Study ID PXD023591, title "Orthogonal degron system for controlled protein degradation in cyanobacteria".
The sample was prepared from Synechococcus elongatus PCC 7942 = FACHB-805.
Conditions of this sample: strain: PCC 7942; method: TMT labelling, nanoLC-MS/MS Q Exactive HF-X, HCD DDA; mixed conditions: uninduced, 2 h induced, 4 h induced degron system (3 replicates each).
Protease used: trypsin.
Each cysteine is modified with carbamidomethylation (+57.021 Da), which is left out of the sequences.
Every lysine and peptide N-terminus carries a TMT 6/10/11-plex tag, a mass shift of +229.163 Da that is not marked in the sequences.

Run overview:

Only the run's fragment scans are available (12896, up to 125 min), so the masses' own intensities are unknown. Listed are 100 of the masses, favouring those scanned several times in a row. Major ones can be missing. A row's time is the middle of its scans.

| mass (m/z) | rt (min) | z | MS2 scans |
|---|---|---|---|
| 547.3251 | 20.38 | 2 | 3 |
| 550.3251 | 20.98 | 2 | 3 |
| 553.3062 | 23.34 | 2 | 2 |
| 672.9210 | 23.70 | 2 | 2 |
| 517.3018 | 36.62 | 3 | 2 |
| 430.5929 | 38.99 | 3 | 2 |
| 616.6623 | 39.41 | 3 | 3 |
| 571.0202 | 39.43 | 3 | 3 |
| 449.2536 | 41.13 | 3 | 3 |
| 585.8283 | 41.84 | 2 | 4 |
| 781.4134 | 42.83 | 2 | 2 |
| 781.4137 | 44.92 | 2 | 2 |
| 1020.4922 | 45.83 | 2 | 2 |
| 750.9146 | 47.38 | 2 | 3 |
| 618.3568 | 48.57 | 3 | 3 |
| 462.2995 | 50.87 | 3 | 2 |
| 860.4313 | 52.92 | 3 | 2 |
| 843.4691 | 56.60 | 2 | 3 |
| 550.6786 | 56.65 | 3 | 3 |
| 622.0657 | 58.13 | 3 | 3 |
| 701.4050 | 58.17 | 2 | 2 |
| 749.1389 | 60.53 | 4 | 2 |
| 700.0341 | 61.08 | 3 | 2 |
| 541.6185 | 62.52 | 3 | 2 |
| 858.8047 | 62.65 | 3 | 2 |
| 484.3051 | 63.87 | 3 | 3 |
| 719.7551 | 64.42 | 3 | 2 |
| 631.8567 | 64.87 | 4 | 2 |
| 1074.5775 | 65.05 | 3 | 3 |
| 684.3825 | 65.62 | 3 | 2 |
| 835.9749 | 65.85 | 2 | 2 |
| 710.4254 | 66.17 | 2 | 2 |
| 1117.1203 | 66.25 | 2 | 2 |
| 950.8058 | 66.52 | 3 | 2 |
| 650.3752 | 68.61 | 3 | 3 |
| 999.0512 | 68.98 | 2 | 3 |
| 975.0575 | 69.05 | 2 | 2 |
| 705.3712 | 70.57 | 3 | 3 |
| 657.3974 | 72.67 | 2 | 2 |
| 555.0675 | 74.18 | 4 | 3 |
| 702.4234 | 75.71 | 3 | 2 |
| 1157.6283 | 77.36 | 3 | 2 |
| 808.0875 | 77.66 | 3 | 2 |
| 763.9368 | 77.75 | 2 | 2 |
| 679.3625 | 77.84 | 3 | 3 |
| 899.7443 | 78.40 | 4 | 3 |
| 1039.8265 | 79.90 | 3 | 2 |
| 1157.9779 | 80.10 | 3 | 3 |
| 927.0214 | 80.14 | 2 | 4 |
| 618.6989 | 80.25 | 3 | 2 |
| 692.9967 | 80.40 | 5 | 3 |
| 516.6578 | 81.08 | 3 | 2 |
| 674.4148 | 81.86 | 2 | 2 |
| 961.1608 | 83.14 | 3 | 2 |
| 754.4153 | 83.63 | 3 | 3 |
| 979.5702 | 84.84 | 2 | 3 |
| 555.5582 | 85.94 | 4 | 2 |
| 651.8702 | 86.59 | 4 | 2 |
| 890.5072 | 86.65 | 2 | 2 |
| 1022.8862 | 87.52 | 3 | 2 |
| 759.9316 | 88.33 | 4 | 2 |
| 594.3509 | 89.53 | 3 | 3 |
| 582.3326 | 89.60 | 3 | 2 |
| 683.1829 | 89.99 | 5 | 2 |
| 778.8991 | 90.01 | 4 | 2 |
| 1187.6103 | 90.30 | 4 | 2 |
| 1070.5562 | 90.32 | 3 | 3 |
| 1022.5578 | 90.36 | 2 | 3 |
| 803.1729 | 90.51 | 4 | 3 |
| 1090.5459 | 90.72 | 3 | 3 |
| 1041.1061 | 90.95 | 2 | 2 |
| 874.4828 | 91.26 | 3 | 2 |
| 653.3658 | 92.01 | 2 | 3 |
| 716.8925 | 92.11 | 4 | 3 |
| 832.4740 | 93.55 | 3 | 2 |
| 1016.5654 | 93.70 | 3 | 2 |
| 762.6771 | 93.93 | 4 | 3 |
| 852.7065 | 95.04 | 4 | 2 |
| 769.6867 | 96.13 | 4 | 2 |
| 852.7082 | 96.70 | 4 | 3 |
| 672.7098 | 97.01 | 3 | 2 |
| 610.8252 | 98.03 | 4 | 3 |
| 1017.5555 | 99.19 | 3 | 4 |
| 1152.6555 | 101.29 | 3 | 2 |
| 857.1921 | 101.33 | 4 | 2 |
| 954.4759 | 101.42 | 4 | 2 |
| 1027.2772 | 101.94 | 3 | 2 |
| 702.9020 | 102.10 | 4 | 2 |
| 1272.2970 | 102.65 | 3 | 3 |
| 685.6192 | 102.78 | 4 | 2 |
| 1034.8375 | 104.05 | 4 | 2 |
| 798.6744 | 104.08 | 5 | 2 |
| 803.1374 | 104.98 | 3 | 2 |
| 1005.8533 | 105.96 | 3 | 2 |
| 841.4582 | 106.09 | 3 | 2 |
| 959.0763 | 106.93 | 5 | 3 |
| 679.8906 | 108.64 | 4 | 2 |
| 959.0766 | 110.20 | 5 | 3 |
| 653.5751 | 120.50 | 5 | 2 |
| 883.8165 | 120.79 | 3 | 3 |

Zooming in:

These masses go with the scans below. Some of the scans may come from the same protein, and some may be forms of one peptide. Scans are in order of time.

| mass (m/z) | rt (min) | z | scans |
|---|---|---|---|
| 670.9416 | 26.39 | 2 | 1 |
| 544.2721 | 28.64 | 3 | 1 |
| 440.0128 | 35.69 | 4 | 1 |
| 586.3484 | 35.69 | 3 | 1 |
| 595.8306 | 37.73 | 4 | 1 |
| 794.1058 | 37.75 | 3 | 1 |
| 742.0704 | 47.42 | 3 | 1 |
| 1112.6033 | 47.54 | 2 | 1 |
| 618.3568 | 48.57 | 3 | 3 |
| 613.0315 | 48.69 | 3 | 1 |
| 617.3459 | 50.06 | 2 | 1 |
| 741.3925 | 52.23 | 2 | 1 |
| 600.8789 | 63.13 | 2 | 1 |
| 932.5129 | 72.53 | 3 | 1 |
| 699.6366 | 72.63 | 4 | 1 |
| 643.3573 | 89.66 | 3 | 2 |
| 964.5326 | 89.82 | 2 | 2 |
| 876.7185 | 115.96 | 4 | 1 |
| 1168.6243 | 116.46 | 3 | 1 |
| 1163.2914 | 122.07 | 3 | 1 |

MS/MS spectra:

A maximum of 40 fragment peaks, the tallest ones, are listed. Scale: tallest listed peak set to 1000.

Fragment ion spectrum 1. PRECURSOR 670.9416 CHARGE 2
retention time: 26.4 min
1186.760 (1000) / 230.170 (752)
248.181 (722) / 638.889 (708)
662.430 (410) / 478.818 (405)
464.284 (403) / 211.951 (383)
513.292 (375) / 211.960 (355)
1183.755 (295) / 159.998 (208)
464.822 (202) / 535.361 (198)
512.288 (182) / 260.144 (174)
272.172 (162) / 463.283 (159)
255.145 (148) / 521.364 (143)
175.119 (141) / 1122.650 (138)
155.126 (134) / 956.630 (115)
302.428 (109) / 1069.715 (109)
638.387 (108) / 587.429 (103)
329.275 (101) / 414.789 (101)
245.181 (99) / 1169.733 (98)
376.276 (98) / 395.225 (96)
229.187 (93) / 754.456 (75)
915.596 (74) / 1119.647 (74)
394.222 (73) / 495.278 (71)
Proposed sequence: KLQQLPR
Estimated confidence: 99%
From: Small ribosomal subunit protein uS14 (rpsN, P52858)
Peak assignments: y1 at 175.119; y2 at 272.172; y6 at 754.456; b1 at 587.429; b4 at 956.630; b4^2+ at 478.818; b5 at 1069.715; b5^2+ at 535.361; y2-NH3 at 255.145; precursor-NH3^2+ at 662.430; whole tag at 230.170

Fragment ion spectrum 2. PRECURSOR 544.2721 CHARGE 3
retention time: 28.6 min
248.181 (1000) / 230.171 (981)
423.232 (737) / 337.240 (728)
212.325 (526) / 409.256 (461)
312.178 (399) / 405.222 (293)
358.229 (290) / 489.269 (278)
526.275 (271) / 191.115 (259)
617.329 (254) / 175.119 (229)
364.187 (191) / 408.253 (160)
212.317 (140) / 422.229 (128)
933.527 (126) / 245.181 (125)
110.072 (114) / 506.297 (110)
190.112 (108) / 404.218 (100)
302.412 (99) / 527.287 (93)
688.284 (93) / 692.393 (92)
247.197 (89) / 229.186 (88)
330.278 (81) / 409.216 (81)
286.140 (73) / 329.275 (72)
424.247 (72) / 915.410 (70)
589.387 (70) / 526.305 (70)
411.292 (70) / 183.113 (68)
Proposed sequence: QMQVNLTCDHR
Estimated confidence: 99%
From: Dihydrolipoamide acetyltransferase component of pyruvate dehydrogenase complex (Synpcc7942_1068, Q31PC1)
Peak assignments: y1 at 175.119; y2 at 312.178; y5 at 688.284; y7 at 915.410; b1 at 358.229; b2 at 489.269; b3 at 617.329; immonium H at 110.072; whole tag at 230.171

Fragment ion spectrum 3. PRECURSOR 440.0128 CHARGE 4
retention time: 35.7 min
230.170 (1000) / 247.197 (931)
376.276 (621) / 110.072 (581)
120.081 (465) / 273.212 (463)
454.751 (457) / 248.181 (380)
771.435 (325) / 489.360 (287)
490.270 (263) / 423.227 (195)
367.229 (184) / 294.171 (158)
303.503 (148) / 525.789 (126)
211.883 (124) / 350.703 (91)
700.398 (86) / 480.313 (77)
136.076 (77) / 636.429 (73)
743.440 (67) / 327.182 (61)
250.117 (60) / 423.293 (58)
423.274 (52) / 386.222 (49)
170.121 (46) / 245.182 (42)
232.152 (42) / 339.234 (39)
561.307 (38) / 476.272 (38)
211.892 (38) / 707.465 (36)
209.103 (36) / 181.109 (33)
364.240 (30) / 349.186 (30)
Proposed sequence: HIYGAHAAAFLK
Estimated confidence: 99%
From: Dihydrolipoamide acetyltransferase component of pyruvate dehydrogenase complex (Synpcc7942_1068, Q31PC1)
Peak assignments: y1 at 376.276; y2 at 489.360; y2^2+ at 245.182; y3 at 636.429; y4 at 707.465; b1 at 367.229; b2 at 480.313; b4 at 700.398; b4^2+ at 350.703; b5 at 771.435; b5^2+ at 386.222; b6^2+ at 454.751; b6^3+ at 303.503; b7^2+ at 490.270; b7^3+ at 327.182; b8^2+ at 525.789; b9^2+ at 561.307; a1 at 339.234; a5 at 743.440; internal AH-CO at 181.109; internal AH at 209.103; immonium H at 110.072; immonium F at 120.081; immonium Y at 136.076; whole tag at 230.170

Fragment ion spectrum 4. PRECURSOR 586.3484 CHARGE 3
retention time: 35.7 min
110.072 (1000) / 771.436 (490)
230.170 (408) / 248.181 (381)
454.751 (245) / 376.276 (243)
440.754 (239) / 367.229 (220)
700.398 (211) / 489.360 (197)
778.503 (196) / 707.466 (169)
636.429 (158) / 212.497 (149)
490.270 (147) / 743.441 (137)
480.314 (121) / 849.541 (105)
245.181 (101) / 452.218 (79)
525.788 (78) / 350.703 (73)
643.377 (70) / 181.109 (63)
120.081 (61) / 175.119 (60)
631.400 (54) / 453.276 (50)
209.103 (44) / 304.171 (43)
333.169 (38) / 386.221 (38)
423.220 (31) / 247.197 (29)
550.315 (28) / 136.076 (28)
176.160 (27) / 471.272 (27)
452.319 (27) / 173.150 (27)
The same neutral mass as scan 3, in a different charge state and at about the same time. Recurring here: scan 3's b6^2+, b7^2+, b8^2+, y1, y2, y2^2+, y3 and y4.
Proposed sequence: HIYGAHAAAFLK
Estimated confidence: 99%
From: Dihydrolipoamide acetyltransferase component of pyruvate dehydrogenase complex (Synpcc7942_1068, Q31PC1)
Peak assignments: y1 at 376.276; y2 at 489.360; y2^2+ at 245.181; y3 at 636.429; y4 at 707.466; y5 at 778.503; y6 at 849.541; b1 at 367.229; b2 at 480.314; b3 at 643.377; b4 at 700.398; b4^2+ at 350.703; b5 at 771.436; b5^2+ at 386.221; b6^2+ at 454.751; b7^2+ at 490.270; b8^2+ at 525.788; a2 at 452.319; a5 at 743.441; internal AH-CO at 181.109; internal AH at 209.103; immonium H at 110.072; immonium F at 120.081; immonium Y at 136.076; whole tag at 230.170

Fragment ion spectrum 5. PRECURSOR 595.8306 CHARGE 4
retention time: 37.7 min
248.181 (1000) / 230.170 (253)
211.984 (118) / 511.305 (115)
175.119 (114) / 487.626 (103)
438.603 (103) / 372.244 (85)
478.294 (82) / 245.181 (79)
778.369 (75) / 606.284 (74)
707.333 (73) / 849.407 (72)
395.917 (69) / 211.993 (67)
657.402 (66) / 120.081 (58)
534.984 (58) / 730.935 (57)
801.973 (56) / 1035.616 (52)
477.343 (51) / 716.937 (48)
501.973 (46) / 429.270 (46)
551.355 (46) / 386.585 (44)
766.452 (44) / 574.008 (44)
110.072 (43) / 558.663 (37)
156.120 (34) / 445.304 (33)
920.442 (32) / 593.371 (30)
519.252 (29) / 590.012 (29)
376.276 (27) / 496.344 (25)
Proposed sequence: REALKEQFAAATSQSER
Estimated confidence: 99%
From: Small ribosomal subunit protein uS14 (rpsN, P52858)
Peak assignments: y1 at 175.119; y4 at 519.252; y5 at 606.284; y6 at 707.333; y7 at 778.369; y8 at 849.407; y9 at 920.442; b6^2+ at 593.371; b6^3+ at 395.917; b7^2+ at 657.402; b7^3+ at 438.603; b8^2+ at 730.935; b8^3+ at 487.626; b9^2+ at 766.452; b9^3+ at 511.305; b10^2+ at 801.973; b10^3+ at 534.984; b11^3+ at 558.663; immonium F at 120.081; whole tag at 230.170

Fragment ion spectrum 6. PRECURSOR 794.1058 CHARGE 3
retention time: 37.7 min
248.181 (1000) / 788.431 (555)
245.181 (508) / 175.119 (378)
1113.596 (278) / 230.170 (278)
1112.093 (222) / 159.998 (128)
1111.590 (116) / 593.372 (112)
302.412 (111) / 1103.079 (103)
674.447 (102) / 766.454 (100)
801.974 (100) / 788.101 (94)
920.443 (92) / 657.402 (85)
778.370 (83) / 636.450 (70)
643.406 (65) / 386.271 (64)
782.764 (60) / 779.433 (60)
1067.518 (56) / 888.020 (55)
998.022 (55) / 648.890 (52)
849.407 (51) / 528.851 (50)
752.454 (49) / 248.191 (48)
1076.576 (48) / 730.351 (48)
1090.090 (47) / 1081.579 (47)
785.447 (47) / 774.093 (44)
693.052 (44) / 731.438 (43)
The same neutral mass as scan 5, in a different charge state and at about the same time. The peaks in common include that scan's b6^2+, b7^2+, b9^2+, b10^2+, y1, y7, y8 and y9.
Proposed sequence: REALKEQFAAATSQSER
Estimated confidence: 99%
From: Small ribosomal subunit protein uS14 (rpsN, P52858)
Peak assignments: y1 at 175.119; y7 at 778.370; y8 at 849.407; y9 at 920.443; y10 at 1067.518; y16^2+ at 998.022; b1 at 386.271; b5^2+ at 528.851; b6^2+ at 593.372; b7^2+ at 657.402; b9^2+ at 766.454; b10^2+ at 801.974; b12^2+ at 888.020; b7-NH3^2+ at 648.890; precursor-H2O^3+ at 788.101; precursor-NH3^3+ at 788.431; whole tag at 230.170

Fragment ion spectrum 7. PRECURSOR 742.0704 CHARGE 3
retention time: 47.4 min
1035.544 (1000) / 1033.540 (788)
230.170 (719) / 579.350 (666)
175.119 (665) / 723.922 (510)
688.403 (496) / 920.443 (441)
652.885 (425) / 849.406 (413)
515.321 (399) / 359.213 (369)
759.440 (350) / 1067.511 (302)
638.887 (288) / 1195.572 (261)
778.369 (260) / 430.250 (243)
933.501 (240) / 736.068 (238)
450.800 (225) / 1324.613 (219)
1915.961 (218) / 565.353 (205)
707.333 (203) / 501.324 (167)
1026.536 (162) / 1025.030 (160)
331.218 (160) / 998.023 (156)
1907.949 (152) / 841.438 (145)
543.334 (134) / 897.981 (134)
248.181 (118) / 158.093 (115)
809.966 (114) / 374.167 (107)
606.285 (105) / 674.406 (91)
Relative to scan 5, this peptide measures about 156.10 Da lighter. The peaks in common include that scan's y1, y5, y6, y7, y8 and y9. Shifted by that mass, divided by the ion's charge: that scan's b6^2+ to 515.321 (b5^2+ here), b7^2+ to 579.350 (b6^2+ here), b8^2+ to 652.885 (b7^2+ here), b9^2+ to 688.403 (b8^2+ here), b10^2+ to 723.922 (b9^2+ here).
Proposed sequence: EALKEQFAAATSQSER
Estimated confidence: 99%
From: Small ribosomal subunit protein uS14 (rpsN, P52858)
Peak assignments: y1 at 175.119; y5 at 606.285; y6 at 707.333; y7 at 778.369; y8 at 849.406; y9 at 920.443; y10 at 1067.511; y11 at 1195.572; y12 at 1324.613; y13^2+ at 841.438; y14^2+ at 897.981; y15^2+ at 933.501; b1 at 359.213; b2 at 430.250; b3 at 543.334; b4^2+ at 450.800; b5^2+ at 515.321; b6^2+ at 579.350; b7^2+ at 652.885; b8^2+ at 688.403; b9^2+ at 723.922; b10^2+ at 759.440; b11^2+ at 809.966; y1-NH3 at 158.093; y3-NH3 at 374.167; a1 at 331.218; precursor-H2O^3+ at 736.068; whole tag at 230.170

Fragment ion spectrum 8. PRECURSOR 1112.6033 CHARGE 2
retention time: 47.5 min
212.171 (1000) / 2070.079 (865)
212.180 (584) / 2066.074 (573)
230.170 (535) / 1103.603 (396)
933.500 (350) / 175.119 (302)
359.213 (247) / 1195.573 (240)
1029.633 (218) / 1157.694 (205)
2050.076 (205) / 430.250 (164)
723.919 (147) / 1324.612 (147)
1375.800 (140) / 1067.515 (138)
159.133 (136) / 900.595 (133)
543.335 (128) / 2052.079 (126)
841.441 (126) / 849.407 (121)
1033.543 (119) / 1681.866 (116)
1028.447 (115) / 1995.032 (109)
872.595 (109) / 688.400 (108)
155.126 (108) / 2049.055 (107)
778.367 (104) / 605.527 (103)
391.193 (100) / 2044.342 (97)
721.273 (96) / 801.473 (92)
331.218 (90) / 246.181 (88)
The same neutral mass as scan 7, at another charge and at about the same time. The peaks in common include that scan's y1, y7, y8, y10, y11, y12, y13^2+ and y15^2+.
Proposed sequence: EALKEQFAAATSQSER
Estimated confidence: 99%
From: Small ribosomal subunit protein uS14 (rpsN, P52858)
Peak assignments: y1 at 175.119; y3 at 391.193; y7 at 778.367; y8 at 849.407; y10 at 1067.515; y11 at 1195.573; y12 at 1324.612; y13 at 1681.866; y13^2+ at 841.441; y15^2+ at 933.500; b1 at 359.213; b2 at 430.250; b3 at 543.335; b4 at 900.595; b5 at 1029.633; b6 at 1157.694; b8 at 1375.800; b8^2+ at 688.400; b9^2+ at 723.919; b15 at 2050.076; a1 at 331.218; a4 at 872.595; precursor-H2O^2+ at 1103.603; whole tag at 230.170

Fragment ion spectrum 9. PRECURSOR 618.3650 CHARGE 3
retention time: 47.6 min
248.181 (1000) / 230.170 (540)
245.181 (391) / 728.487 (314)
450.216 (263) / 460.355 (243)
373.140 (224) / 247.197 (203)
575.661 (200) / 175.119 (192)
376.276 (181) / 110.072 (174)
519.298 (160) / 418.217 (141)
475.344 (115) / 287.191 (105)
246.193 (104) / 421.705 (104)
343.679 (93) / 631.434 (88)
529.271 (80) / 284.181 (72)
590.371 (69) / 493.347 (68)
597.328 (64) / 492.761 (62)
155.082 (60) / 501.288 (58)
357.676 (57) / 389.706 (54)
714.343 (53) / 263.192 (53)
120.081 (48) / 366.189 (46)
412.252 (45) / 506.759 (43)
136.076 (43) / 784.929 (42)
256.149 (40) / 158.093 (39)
Proposed sequence: EM(ox)AHQGLLPGVVK
Estimated confidence: 99%
From: Small ribosomal subunit protein uS14 (rpsN, P52858)
Peak assignments: y1 at 376.276; y2 at 475.344; y4 at 631.434; y5 at 728.487; b4 at 714.343; b4^2+ at 357.676; b5^2+ at 421.705; b6^2+ at 450.216; b7^2+ at 506.759; internal QGLL at 412.252; immonium H at 110.072; whole tag at 230.170

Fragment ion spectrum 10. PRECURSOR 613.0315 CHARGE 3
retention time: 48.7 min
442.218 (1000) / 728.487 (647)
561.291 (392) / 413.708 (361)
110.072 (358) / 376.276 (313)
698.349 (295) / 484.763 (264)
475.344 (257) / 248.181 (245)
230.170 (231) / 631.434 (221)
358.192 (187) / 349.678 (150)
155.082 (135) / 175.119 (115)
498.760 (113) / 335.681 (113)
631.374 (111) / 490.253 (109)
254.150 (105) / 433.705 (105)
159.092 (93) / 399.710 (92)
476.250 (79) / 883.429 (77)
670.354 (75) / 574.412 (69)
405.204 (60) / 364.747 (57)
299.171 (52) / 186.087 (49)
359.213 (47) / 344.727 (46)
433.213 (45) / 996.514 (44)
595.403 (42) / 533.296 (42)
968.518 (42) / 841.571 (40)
Relative to scan 9, this peptide measures about 16.00 Da lighter. Shared peaks include scan 9's y1, y2, y4 and y5. Shifted by that mass, divided by the ion's charge: that scan's b4 to 698.349, b4^2+ to 349.678, b5^2+ to 413.708, b6^2+ to 442.218, b7^2+ to 498.760.
Proposed sequence: EMAHQGLLPGVVK
Estimated confidence: 99%
From: Small ribosomal subunit protein uS14 (rpsN, P52858)
Peak assignments: y1 at 376.276; y2 at 475.344; y3 at 574.412; y4 at 631.434; y5 at 728.487; y5^2+ at 364.747; y6 at 841.571; b1 at 359.213; b2 at 490.253; b3 at 561.291; b4 at 698.349; b4^2+ at 349.678; b5^2+ at 413.708; b6 at 883.429; b6^2+ at 442.218; b7 at 996.514; b7^2+ at 498.760; b6-H2O^2+ at 433.213; b6-NH3^2+ at 433.705; a3 at 533.296; a4 at 670.354; a7 at 968.518; internal PG at 155.082; internal QG at 186.087; internal PGV at 254.150; internal QGL at 299.171; immonium H at 110.072; whole tag at 230.170

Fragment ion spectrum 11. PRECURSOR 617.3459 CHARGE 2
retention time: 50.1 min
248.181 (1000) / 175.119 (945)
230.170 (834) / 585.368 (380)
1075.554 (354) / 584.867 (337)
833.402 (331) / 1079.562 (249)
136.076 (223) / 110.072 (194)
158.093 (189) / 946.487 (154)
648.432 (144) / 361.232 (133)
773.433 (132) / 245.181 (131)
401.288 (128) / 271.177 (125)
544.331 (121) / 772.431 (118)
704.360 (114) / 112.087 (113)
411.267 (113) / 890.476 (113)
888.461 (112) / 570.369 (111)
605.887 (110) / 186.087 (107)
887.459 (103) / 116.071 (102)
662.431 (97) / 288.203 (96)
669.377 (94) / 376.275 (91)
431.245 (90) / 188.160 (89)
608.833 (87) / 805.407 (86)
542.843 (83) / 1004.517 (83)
Proposed sequence: NSLCELIR
Estimated confidence: 99%
From: ORF 3 (Synpcc7942_1429, Q57311)
Peak assignments: y1 at 175.119; y2 at 288.203; y3 at 401.288; y7 at 890.476; b2 at 431.245; b3 at 544.331; b4 at 704.360; b5 at 833.402; b6 at 946.487; y1-NH3 at 158.093; y2-NH3 at 271.177; a5 at 805.407; precursor-NH3^2+ at 608.833; immonium R-NH3 at 112.087; whole tag at 230.170

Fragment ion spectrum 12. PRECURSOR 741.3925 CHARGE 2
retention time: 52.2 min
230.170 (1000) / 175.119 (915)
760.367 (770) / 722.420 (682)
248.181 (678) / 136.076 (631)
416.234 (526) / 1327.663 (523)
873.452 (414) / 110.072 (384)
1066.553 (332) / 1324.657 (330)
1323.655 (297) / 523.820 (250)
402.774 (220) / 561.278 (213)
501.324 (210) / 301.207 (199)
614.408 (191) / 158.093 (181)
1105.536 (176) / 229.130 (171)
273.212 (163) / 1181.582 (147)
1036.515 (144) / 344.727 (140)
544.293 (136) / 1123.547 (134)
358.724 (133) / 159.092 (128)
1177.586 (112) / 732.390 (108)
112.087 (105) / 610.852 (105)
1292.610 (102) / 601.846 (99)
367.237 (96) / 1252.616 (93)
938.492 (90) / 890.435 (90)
Proposed sequence: ADQTDLYSLAR
Estimated confidence: 99%
From: Dihydrolipoamide acetyltransferase component of pyruvate dehydrogenase complex (Synpcc7942_1068, Q31PC1)
Peak assignments: y1 at 175.119; y6 at 722.420; y8 at 938.492; y9 at 1066.553; y10 at 1181.582; b1 at 301.207; b2 at 416.234; b3 at 544.293; b5 at 760.367; b6 at 873.452; b7 at 1036.515; b8 at 1123.547; y1-NH3 at 158.093; y2-NH3 at 229.130; b8-H2O at 1105.536; a1 at 273.212; precursor-H2O^2+ at 732.390; immonium R-NH3 at 112.087; immonium Y at 136.076; whole tag at 230.170
Probable co-eluting peptide: LRPHVVDSSLTIDEAWR (3+, m/z 741.74): y4 at 561.278; y7 at 890.435; y10 at 1177.586; y11 at 1292.610

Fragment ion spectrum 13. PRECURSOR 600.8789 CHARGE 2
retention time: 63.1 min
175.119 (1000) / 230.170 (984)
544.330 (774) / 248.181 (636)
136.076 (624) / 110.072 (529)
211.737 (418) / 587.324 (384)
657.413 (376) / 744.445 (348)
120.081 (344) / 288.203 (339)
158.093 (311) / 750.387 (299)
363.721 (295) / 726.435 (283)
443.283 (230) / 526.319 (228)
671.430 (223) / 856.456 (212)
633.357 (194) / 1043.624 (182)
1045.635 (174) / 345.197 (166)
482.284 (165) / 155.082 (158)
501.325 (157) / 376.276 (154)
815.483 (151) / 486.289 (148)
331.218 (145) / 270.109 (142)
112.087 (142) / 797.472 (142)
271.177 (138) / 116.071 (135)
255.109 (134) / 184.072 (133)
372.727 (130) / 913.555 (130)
Proposed sequence: TVALGLELR
Estimated confidence: 99%
From: ORF 3 (Synpcc7942_1429, Q57311)
Peak assignments: y1 at 175.119; y2 at 288.203; b1 at 331.218; b3 at 501.325; b5 at 671.430; b7 at 913.555; y1-NH3 at 158.093; y2-NH3 at 271.177; immonium R-NH3 at 112.087; whole tag at 230.170

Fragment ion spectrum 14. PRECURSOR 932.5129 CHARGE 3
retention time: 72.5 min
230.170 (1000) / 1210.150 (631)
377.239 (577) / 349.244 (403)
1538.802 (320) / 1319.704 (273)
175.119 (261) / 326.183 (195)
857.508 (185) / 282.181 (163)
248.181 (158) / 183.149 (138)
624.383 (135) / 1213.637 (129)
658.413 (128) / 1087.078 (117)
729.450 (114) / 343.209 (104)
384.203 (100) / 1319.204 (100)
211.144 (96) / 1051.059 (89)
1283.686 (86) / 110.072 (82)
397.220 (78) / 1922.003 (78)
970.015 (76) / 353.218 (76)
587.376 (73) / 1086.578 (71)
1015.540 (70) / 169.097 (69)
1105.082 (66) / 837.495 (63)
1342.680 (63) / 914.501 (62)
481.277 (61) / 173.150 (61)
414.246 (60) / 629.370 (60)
Proposed sequence: FPLAAQPFRPVESGTMAAAPIAPAR
Estimated confidence: 99%
From: ORF 3 (Synpcc7942_1429, Q57311)
Peak assignments: y1 at 175.119; y3 at 343.209; y4 at 414.246; y6 at 624.383; y9 at 837.495; y13 at 1213.637; y14 at 1342.680; y16 at 1538.802; y19^2+ at 970.015; y22^2+ at 1105.082; y24^2+ at 1210.150; b1 at 377.239; b3 at 587.376; b4 at 658.413; b5 at 729.450; b6 at 857.508; b9^2+ at 629.370; b15^2+ at 914.501; b17^2+ at 1015.540; b18^2+ at 1051.059; b19^2+ at 1086.578; y3-NH3 at 326.183; y4-NH3 at 397.220; y19-NH3 at 1922.003; a1 at 349.244; internal AP at 169.097; internal PL-CO at 183.149; internal PL at 211.144; internal PLA at 282.181; internal PLAA at 353.218; internal PLAAQ at 481.277; whole tag at 230.170; b19^2+ isotope at 1087.078

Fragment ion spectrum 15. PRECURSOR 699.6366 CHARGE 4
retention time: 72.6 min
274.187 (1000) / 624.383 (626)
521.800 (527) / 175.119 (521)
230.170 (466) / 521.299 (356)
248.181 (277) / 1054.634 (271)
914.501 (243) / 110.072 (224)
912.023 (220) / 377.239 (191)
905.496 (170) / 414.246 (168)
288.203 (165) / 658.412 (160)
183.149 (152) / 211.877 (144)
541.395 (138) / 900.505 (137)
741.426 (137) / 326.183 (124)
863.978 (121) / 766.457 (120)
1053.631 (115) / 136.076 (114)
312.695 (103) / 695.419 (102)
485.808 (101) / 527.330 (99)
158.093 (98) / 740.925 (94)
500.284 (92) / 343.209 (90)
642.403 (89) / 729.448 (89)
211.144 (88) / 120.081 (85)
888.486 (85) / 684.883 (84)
Same neutral mass as scan 14, in a different charge state and at about the same time. Recurring here: that scan's b1, b4, b5, b15^2+, y1, y3, y4 and y6.
Proposed sequence: FPLAAQPFRPVESGTMAAAPIAPAR
Estimated confidence: 99%
From: ORF 3 (Synpcc7942_1429, Q57311)
Peak assignments: y1 at 175.119; y3 at 343.209; y4 at 414.246; y5 at 527.330; y6 at 624.383; y6^2+ at 312.695; y7 at 695.419; y8 at 766.457; b1 at 377.239; b4 at 658.412; b5 at 729.448; b14^2+ at 863.978; b15^2+ at 914.501; y1-NH3 at 158.093; y3-NH3 at 326.183; b15-H2O^2+ at 905.496; immonium F at 120.081; whole tag at 230.170

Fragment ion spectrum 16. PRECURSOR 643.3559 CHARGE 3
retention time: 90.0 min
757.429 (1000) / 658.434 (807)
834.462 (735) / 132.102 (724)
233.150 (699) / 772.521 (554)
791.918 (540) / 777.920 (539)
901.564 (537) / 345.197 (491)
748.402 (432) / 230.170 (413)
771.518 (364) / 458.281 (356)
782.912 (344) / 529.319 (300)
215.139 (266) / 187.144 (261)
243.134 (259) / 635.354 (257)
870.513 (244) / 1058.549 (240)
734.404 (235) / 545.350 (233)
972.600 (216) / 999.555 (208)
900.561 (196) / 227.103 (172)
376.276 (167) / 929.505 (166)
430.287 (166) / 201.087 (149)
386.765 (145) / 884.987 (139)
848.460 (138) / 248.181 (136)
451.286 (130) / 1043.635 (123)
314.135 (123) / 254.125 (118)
Proposed sequence: DLADLIENRPESLTL
Estimated confidence: 99%
From: Dihydrolipoamide acetyltransferase component of pyruvate dehydrogenase complex (Synpcc7942_1068, Q31PC1)
Peak assignments: y1 at 132.102; y2 at 233.150; y8 at 929.505; y9 at 1058.549; b1 at 345.197; b2 at 458.281; b3 at 529.319; b5 at 757.429; b6 at 870.513; b7 at 999.555; b9^2+ at 635.354; b11^2+ at 748.402; b12^2+ at 791.918; b13^2+ at 848.460; y2-H2O at 215.139; b12-H2O^2+ at 782.912; a2 at 430.287; internal PE at 227.103; internal IE at 243.134; internal PES at 314.135; whole tag at 230.170

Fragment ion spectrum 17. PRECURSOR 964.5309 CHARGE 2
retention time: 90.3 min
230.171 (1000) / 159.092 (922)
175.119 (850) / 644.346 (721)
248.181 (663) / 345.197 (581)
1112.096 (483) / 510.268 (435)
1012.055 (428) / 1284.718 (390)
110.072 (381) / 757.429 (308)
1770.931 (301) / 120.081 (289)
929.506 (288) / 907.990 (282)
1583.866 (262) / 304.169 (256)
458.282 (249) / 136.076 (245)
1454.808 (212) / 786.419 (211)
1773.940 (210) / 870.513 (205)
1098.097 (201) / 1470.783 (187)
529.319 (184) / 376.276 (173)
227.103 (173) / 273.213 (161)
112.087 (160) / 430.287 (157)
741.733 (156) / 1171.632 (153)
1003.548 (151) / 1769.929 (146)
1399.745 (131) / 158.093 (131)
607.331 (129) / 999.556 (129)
The same neutral mass as scan 16, at another charge and at about the same time. Shared peaks include scan 16's b1, b2, b3, b5, b6, b7 and y8.
Proposed sequence: DLADLIENRPESLTL
Estimated confidence: 99%
From: Dihydrolipoamide acetyltransferase component of pyruvate dehydrogenase complex (Synpcc7942_1068, Q31PC1)
Peak assignments: y8 at 929.506; y10 at 1171.632; y11 at 1284.718; y12 at 1399.745; y13 at 1470.783; y14 at 1583.866; b1 at 345.197; b2 at 458.282; b3 at 529.319; b4 at 644.346; b5 at 757.429; b6 at 870.513; b7 at 999.556; a2 at 430.287; immonium R-NH3 at 112.087; whole tag at 230.171

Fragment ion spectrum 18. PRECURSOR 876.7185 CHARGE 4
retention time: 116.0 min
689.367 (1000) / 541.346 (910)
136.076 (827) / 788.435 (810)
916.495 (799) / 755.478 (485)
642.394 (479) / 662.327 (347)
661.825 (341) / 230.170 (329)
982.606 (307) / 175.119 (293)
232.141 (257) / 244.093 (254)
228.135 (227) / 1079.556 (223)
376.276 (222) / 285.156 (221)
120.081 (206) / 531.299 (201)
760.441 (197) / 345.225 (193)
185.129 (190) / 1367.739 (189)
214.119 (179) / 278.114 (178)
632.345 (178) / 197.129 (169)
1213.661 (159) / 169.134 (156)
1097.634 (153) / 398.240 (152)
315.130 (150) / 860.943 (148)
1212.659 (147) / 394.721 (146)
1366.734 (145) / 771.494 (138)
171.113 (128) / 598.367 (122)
Proposed sequence: ATETGVQYNEAINVAIAVAM(ox)DDGGLLTPVLGR
Estimated confidence: 90%
From: Dihydrolipoamide acetyltransferase component of pyruvate dehydrogenase complex (Synpcc7942_1068, Q31PC1)
Peak assignments: y1 at 175.119; y2 at 232.141; y3 at 345.225; y5 at 541.346; y6 at 642.394; y7 at 755.478; y10 at 982.606; y11 at 1097.634; y12 at 1212.659; b3 at 531.299; b4 at 632.345; b5 at 689.367; b6 at 788.435; b7 at 916.495; b8 at 1079.556; y14-CH4SO at 1366.734; a6 at 760.441; internal PV-CO at 169.134; internal VA at 171.113; internal AI at 185.129; internal PV at 197.129; internal NV at 214.119; internal VQ at 228.135; internal NE at 244.093; internal YN at 278.114; internal GVQ at 285.156; internal NEA at 315.130; internal AINV at 398.240; immonium Y at 136.076; whole tag at 230.170; y12 isotope at 1213.661; y14-CH4SO isotope at 1367.739

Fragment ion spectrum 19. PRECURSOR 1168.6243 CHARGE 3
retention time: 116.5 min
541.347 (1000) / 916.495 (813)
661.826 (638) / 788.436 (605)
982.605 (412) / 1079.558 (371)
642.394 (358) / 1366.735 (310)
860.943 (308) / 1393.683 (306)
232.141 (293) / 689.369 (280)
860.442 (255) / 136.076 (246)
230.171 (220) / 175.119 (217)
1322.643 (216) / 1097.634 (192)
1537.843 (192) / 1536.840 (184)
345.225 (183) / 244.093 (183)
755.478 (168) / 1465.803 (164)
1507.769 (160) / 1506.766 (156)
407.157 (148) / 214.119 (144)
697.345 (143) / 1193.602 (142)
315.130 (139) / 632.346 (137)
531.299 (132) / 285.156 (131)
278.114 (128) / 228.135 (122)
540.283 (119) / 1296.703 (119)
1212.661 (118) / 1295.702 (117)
Same neutral mass as scan 18, at another charge. Recurring here: that scan's y2, y3, y5, y6, y7, y10, y11 and y12.
Proposed sequence: ATETGVQYNEAINVAIAVAM(ox)DDGGLLTPVLGR
Estimated confidence: 90%
From: Dihydrolipoamide acetyltransferase component of pyruvate dehydrogenase complex (Synpcc7942_1068, Q31PC1)
Peak assignments: y1 at 175.119; y2 at 232.141; y3 at 345.225; y5 at 541.347; y6 at 642.394; y7 at 755.478; y10 at 982.605; y11 at 1097.634; y12 at 1212.661; b3 at 531.299; b4 at 632.346; b5 at 689.369; b6 at 788.436; b7 at 916.495; b8 at 1079.558; b9 at 1193.602; b10 at 1322.643; b11 at 1393.683; b12 at 1506.766; y13-CH4SO at 1295.702; y14-CH4SO at 1366.735; y15-CH4SO at 1465.803; y16-CH4SO at 1536.840; internal NV at 214.119; internal VQ at 228.135; internal NE at 244.093; internal YN at 278.114; internal GVQ at 285.156; internal NEA at 315.130; internal YNE at 407.157; immonium Y at 136.076; whole tag at 230.171; y13-CH4SO isotope at 1296.703; b12 isotope at 1507.769; y16-CH4SO isotope at 1537.843

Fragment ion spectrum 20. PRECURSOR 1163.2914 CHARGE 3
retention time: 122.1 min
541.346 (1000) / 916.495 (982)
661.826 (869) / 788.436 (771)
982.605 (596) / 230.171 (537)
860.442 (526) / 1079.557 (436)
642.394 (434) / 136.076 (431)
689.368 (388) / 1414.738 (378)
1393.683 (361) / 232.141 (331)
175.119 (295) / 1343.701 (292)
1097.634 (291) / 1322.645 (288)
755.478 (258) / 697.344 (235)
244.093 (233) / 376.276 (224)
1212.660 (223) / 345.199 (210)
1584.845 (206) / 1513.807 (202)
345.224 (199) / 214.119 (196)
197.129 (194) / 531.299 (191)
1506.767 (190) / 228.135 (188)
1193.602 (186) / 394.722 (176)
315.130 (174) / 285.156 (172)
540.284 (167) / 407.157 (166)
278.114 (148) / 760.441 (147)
Compared with scan 18, this peptide measures about 15.99 Da lighter. Recurring here: that scan's y2, y3, y5, y6, y7, y10, y11 and y12.
Proposed sequence: ATETGVQYNEAINVAIAVAMDDGGLLTPVLGR
Estimated confidence: 90%
From: Dihydrolipoamide acetyltransferase component of pyruvate dehydrogenase complex (Synpcc7942_1068, Q31PC1)
Peak assignments: y1 at 175.119; y2 at 232.141; y3 at 345.224; y5 at 541.346; y6 at 642.394; y7 at 755.478; y10 at 982.605; y11 at 1097.634; y12 at 1212.660; y13 at 1343.701; y14 at 1414.738; y15 at 1513.807; y16 at 1584.845; b3 at 531.299; b5 at 689.368; b6 at 788.436; b7 at 916.495; b8 at 1079.557; b9 at 1193.602; b10 at 1322.645; b11 at 1393.683; b12 at 1506.767; a6 at 760.441; internal PV at 197.129; internal NV at 214.119; internal VQ at 228.135; internal NE at 244.093; internal YN at 278.114; internal GVQ at 285.156; internal NEA at 315.130; internal YNE at 407.157; immonium Y at 136.076; whole tag at 230.171

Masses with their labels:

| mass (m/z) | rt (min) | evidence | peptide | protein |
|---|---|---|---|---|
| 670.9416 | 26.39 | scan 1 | KLQQLPR | rpsN |
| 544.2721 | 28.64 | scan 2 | QMQVNLTCDHR | Dihydrolipoamide acetyltransferase component of pyruvate dehydrogenase complex (Q31PC1) |
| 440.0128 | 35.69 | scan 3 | HIYGAHAAAFLK | Dihydrolipoamide acetyltransferase component of pyruvate dehydrogenase complex (Q31PC1) |
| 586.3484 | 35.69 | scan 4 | HIYGAHAAAFLK | Dihydrolipoamide acetyltransferase component of pyruvate dehydrogenase complex (Q31PC1) |
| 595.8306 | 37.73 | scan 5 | REALKEQFAAATSQSER | rpsN |
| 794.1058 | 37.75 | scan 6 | REALKEQFAAATSQSER | rpsN |
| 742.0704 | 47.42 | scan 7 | EALKEQFAAATSQSER | rpsN |
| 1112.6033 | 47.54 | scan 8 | EALKEQFAAATSQSER | rpsN |
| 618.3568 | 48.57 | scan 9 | EM(ox)AHQGLLPGVVK | rpsN |
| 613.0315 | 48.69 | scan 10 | EMAHQGLLPGVVK | rpsN |
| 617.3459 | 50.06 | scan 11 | NSLCELIR | ORF 3 (Q57311) |
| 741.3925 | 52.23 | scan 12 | ADQTDLYSLAR | Dihydrolipoamide acetyltransferase component of pyruvate dehydrogenase complex (Q31PC1) |
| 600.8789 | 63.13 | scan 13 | TVALGLELR | ORF 3 (Q57311) |
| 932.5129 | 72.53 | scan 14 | FPLAAQPFRPVESGTMAAAPIAPAR | ORF 3 (Q57311) |
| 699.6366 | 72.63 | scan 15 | FPLAAQPFRPVESGTMAAAPIAPAR | ORF 3 (Q57311) |
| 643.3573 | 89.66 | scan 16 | DLADLIENRPESLTL | Dihydrolipoamide acetyltransferase component of pyruvate dehydrogenase complex (Q31PC1) |
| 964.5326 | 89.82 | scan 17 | DLADLIENRPESLTL | Dihydrolipoamide acetyltransferase component of pyruvate dehydrogenase complex (Q31PC1) |
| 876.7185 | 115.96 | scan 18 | ATETGVQYNEAINVAIAVAM(ox)DDGGLLTPVLGR | Dihydrolipoamide acetyltransferase component of pyruvate dehydrogenase complex (Q31PC1) |
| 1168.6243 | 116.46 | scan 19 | ATETGVQYNEAINVAIAVAM(ox)DDGGLLTPVLGR | Dihydrolipoamide acetyltransferase component of pyruvate dehydrogenase complex (Q31PC1) |
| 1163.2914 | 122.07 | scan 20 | ATETGVQYNEAINVAIAVAMDDGGLLTPVLGR | Dihydrolipoamide acetyltransferase component of pyruvate dehydrogenase complex (Q31PC1) |

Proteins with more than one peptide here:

- Scans 1, 5, 6, 7, 8, 9 and 10: 4 peptides of Small ribosomal subunit protein uS14 (rpsN, P52858). These scans cover residues 24-40, 46-52 and 85-97 of its 100 residues.
- Scans 2, 3, 4, 12, 16, 17, 18, 19 and 20: 5 peptides of Dihydrolipoamide acetyltransferase component of pyruvate dehydrogenase complex (Synpcc7942_1068, Q31PC1). These scans cover residues 281-323 and 394-431 of its 431 residues.
- Scans 11, 13, 14 and 15: 3 peptides of ORF 3 (Synpcc7942_1429, Q57311). These scans cover residues 2-18 and 46-70 of its 136 residues.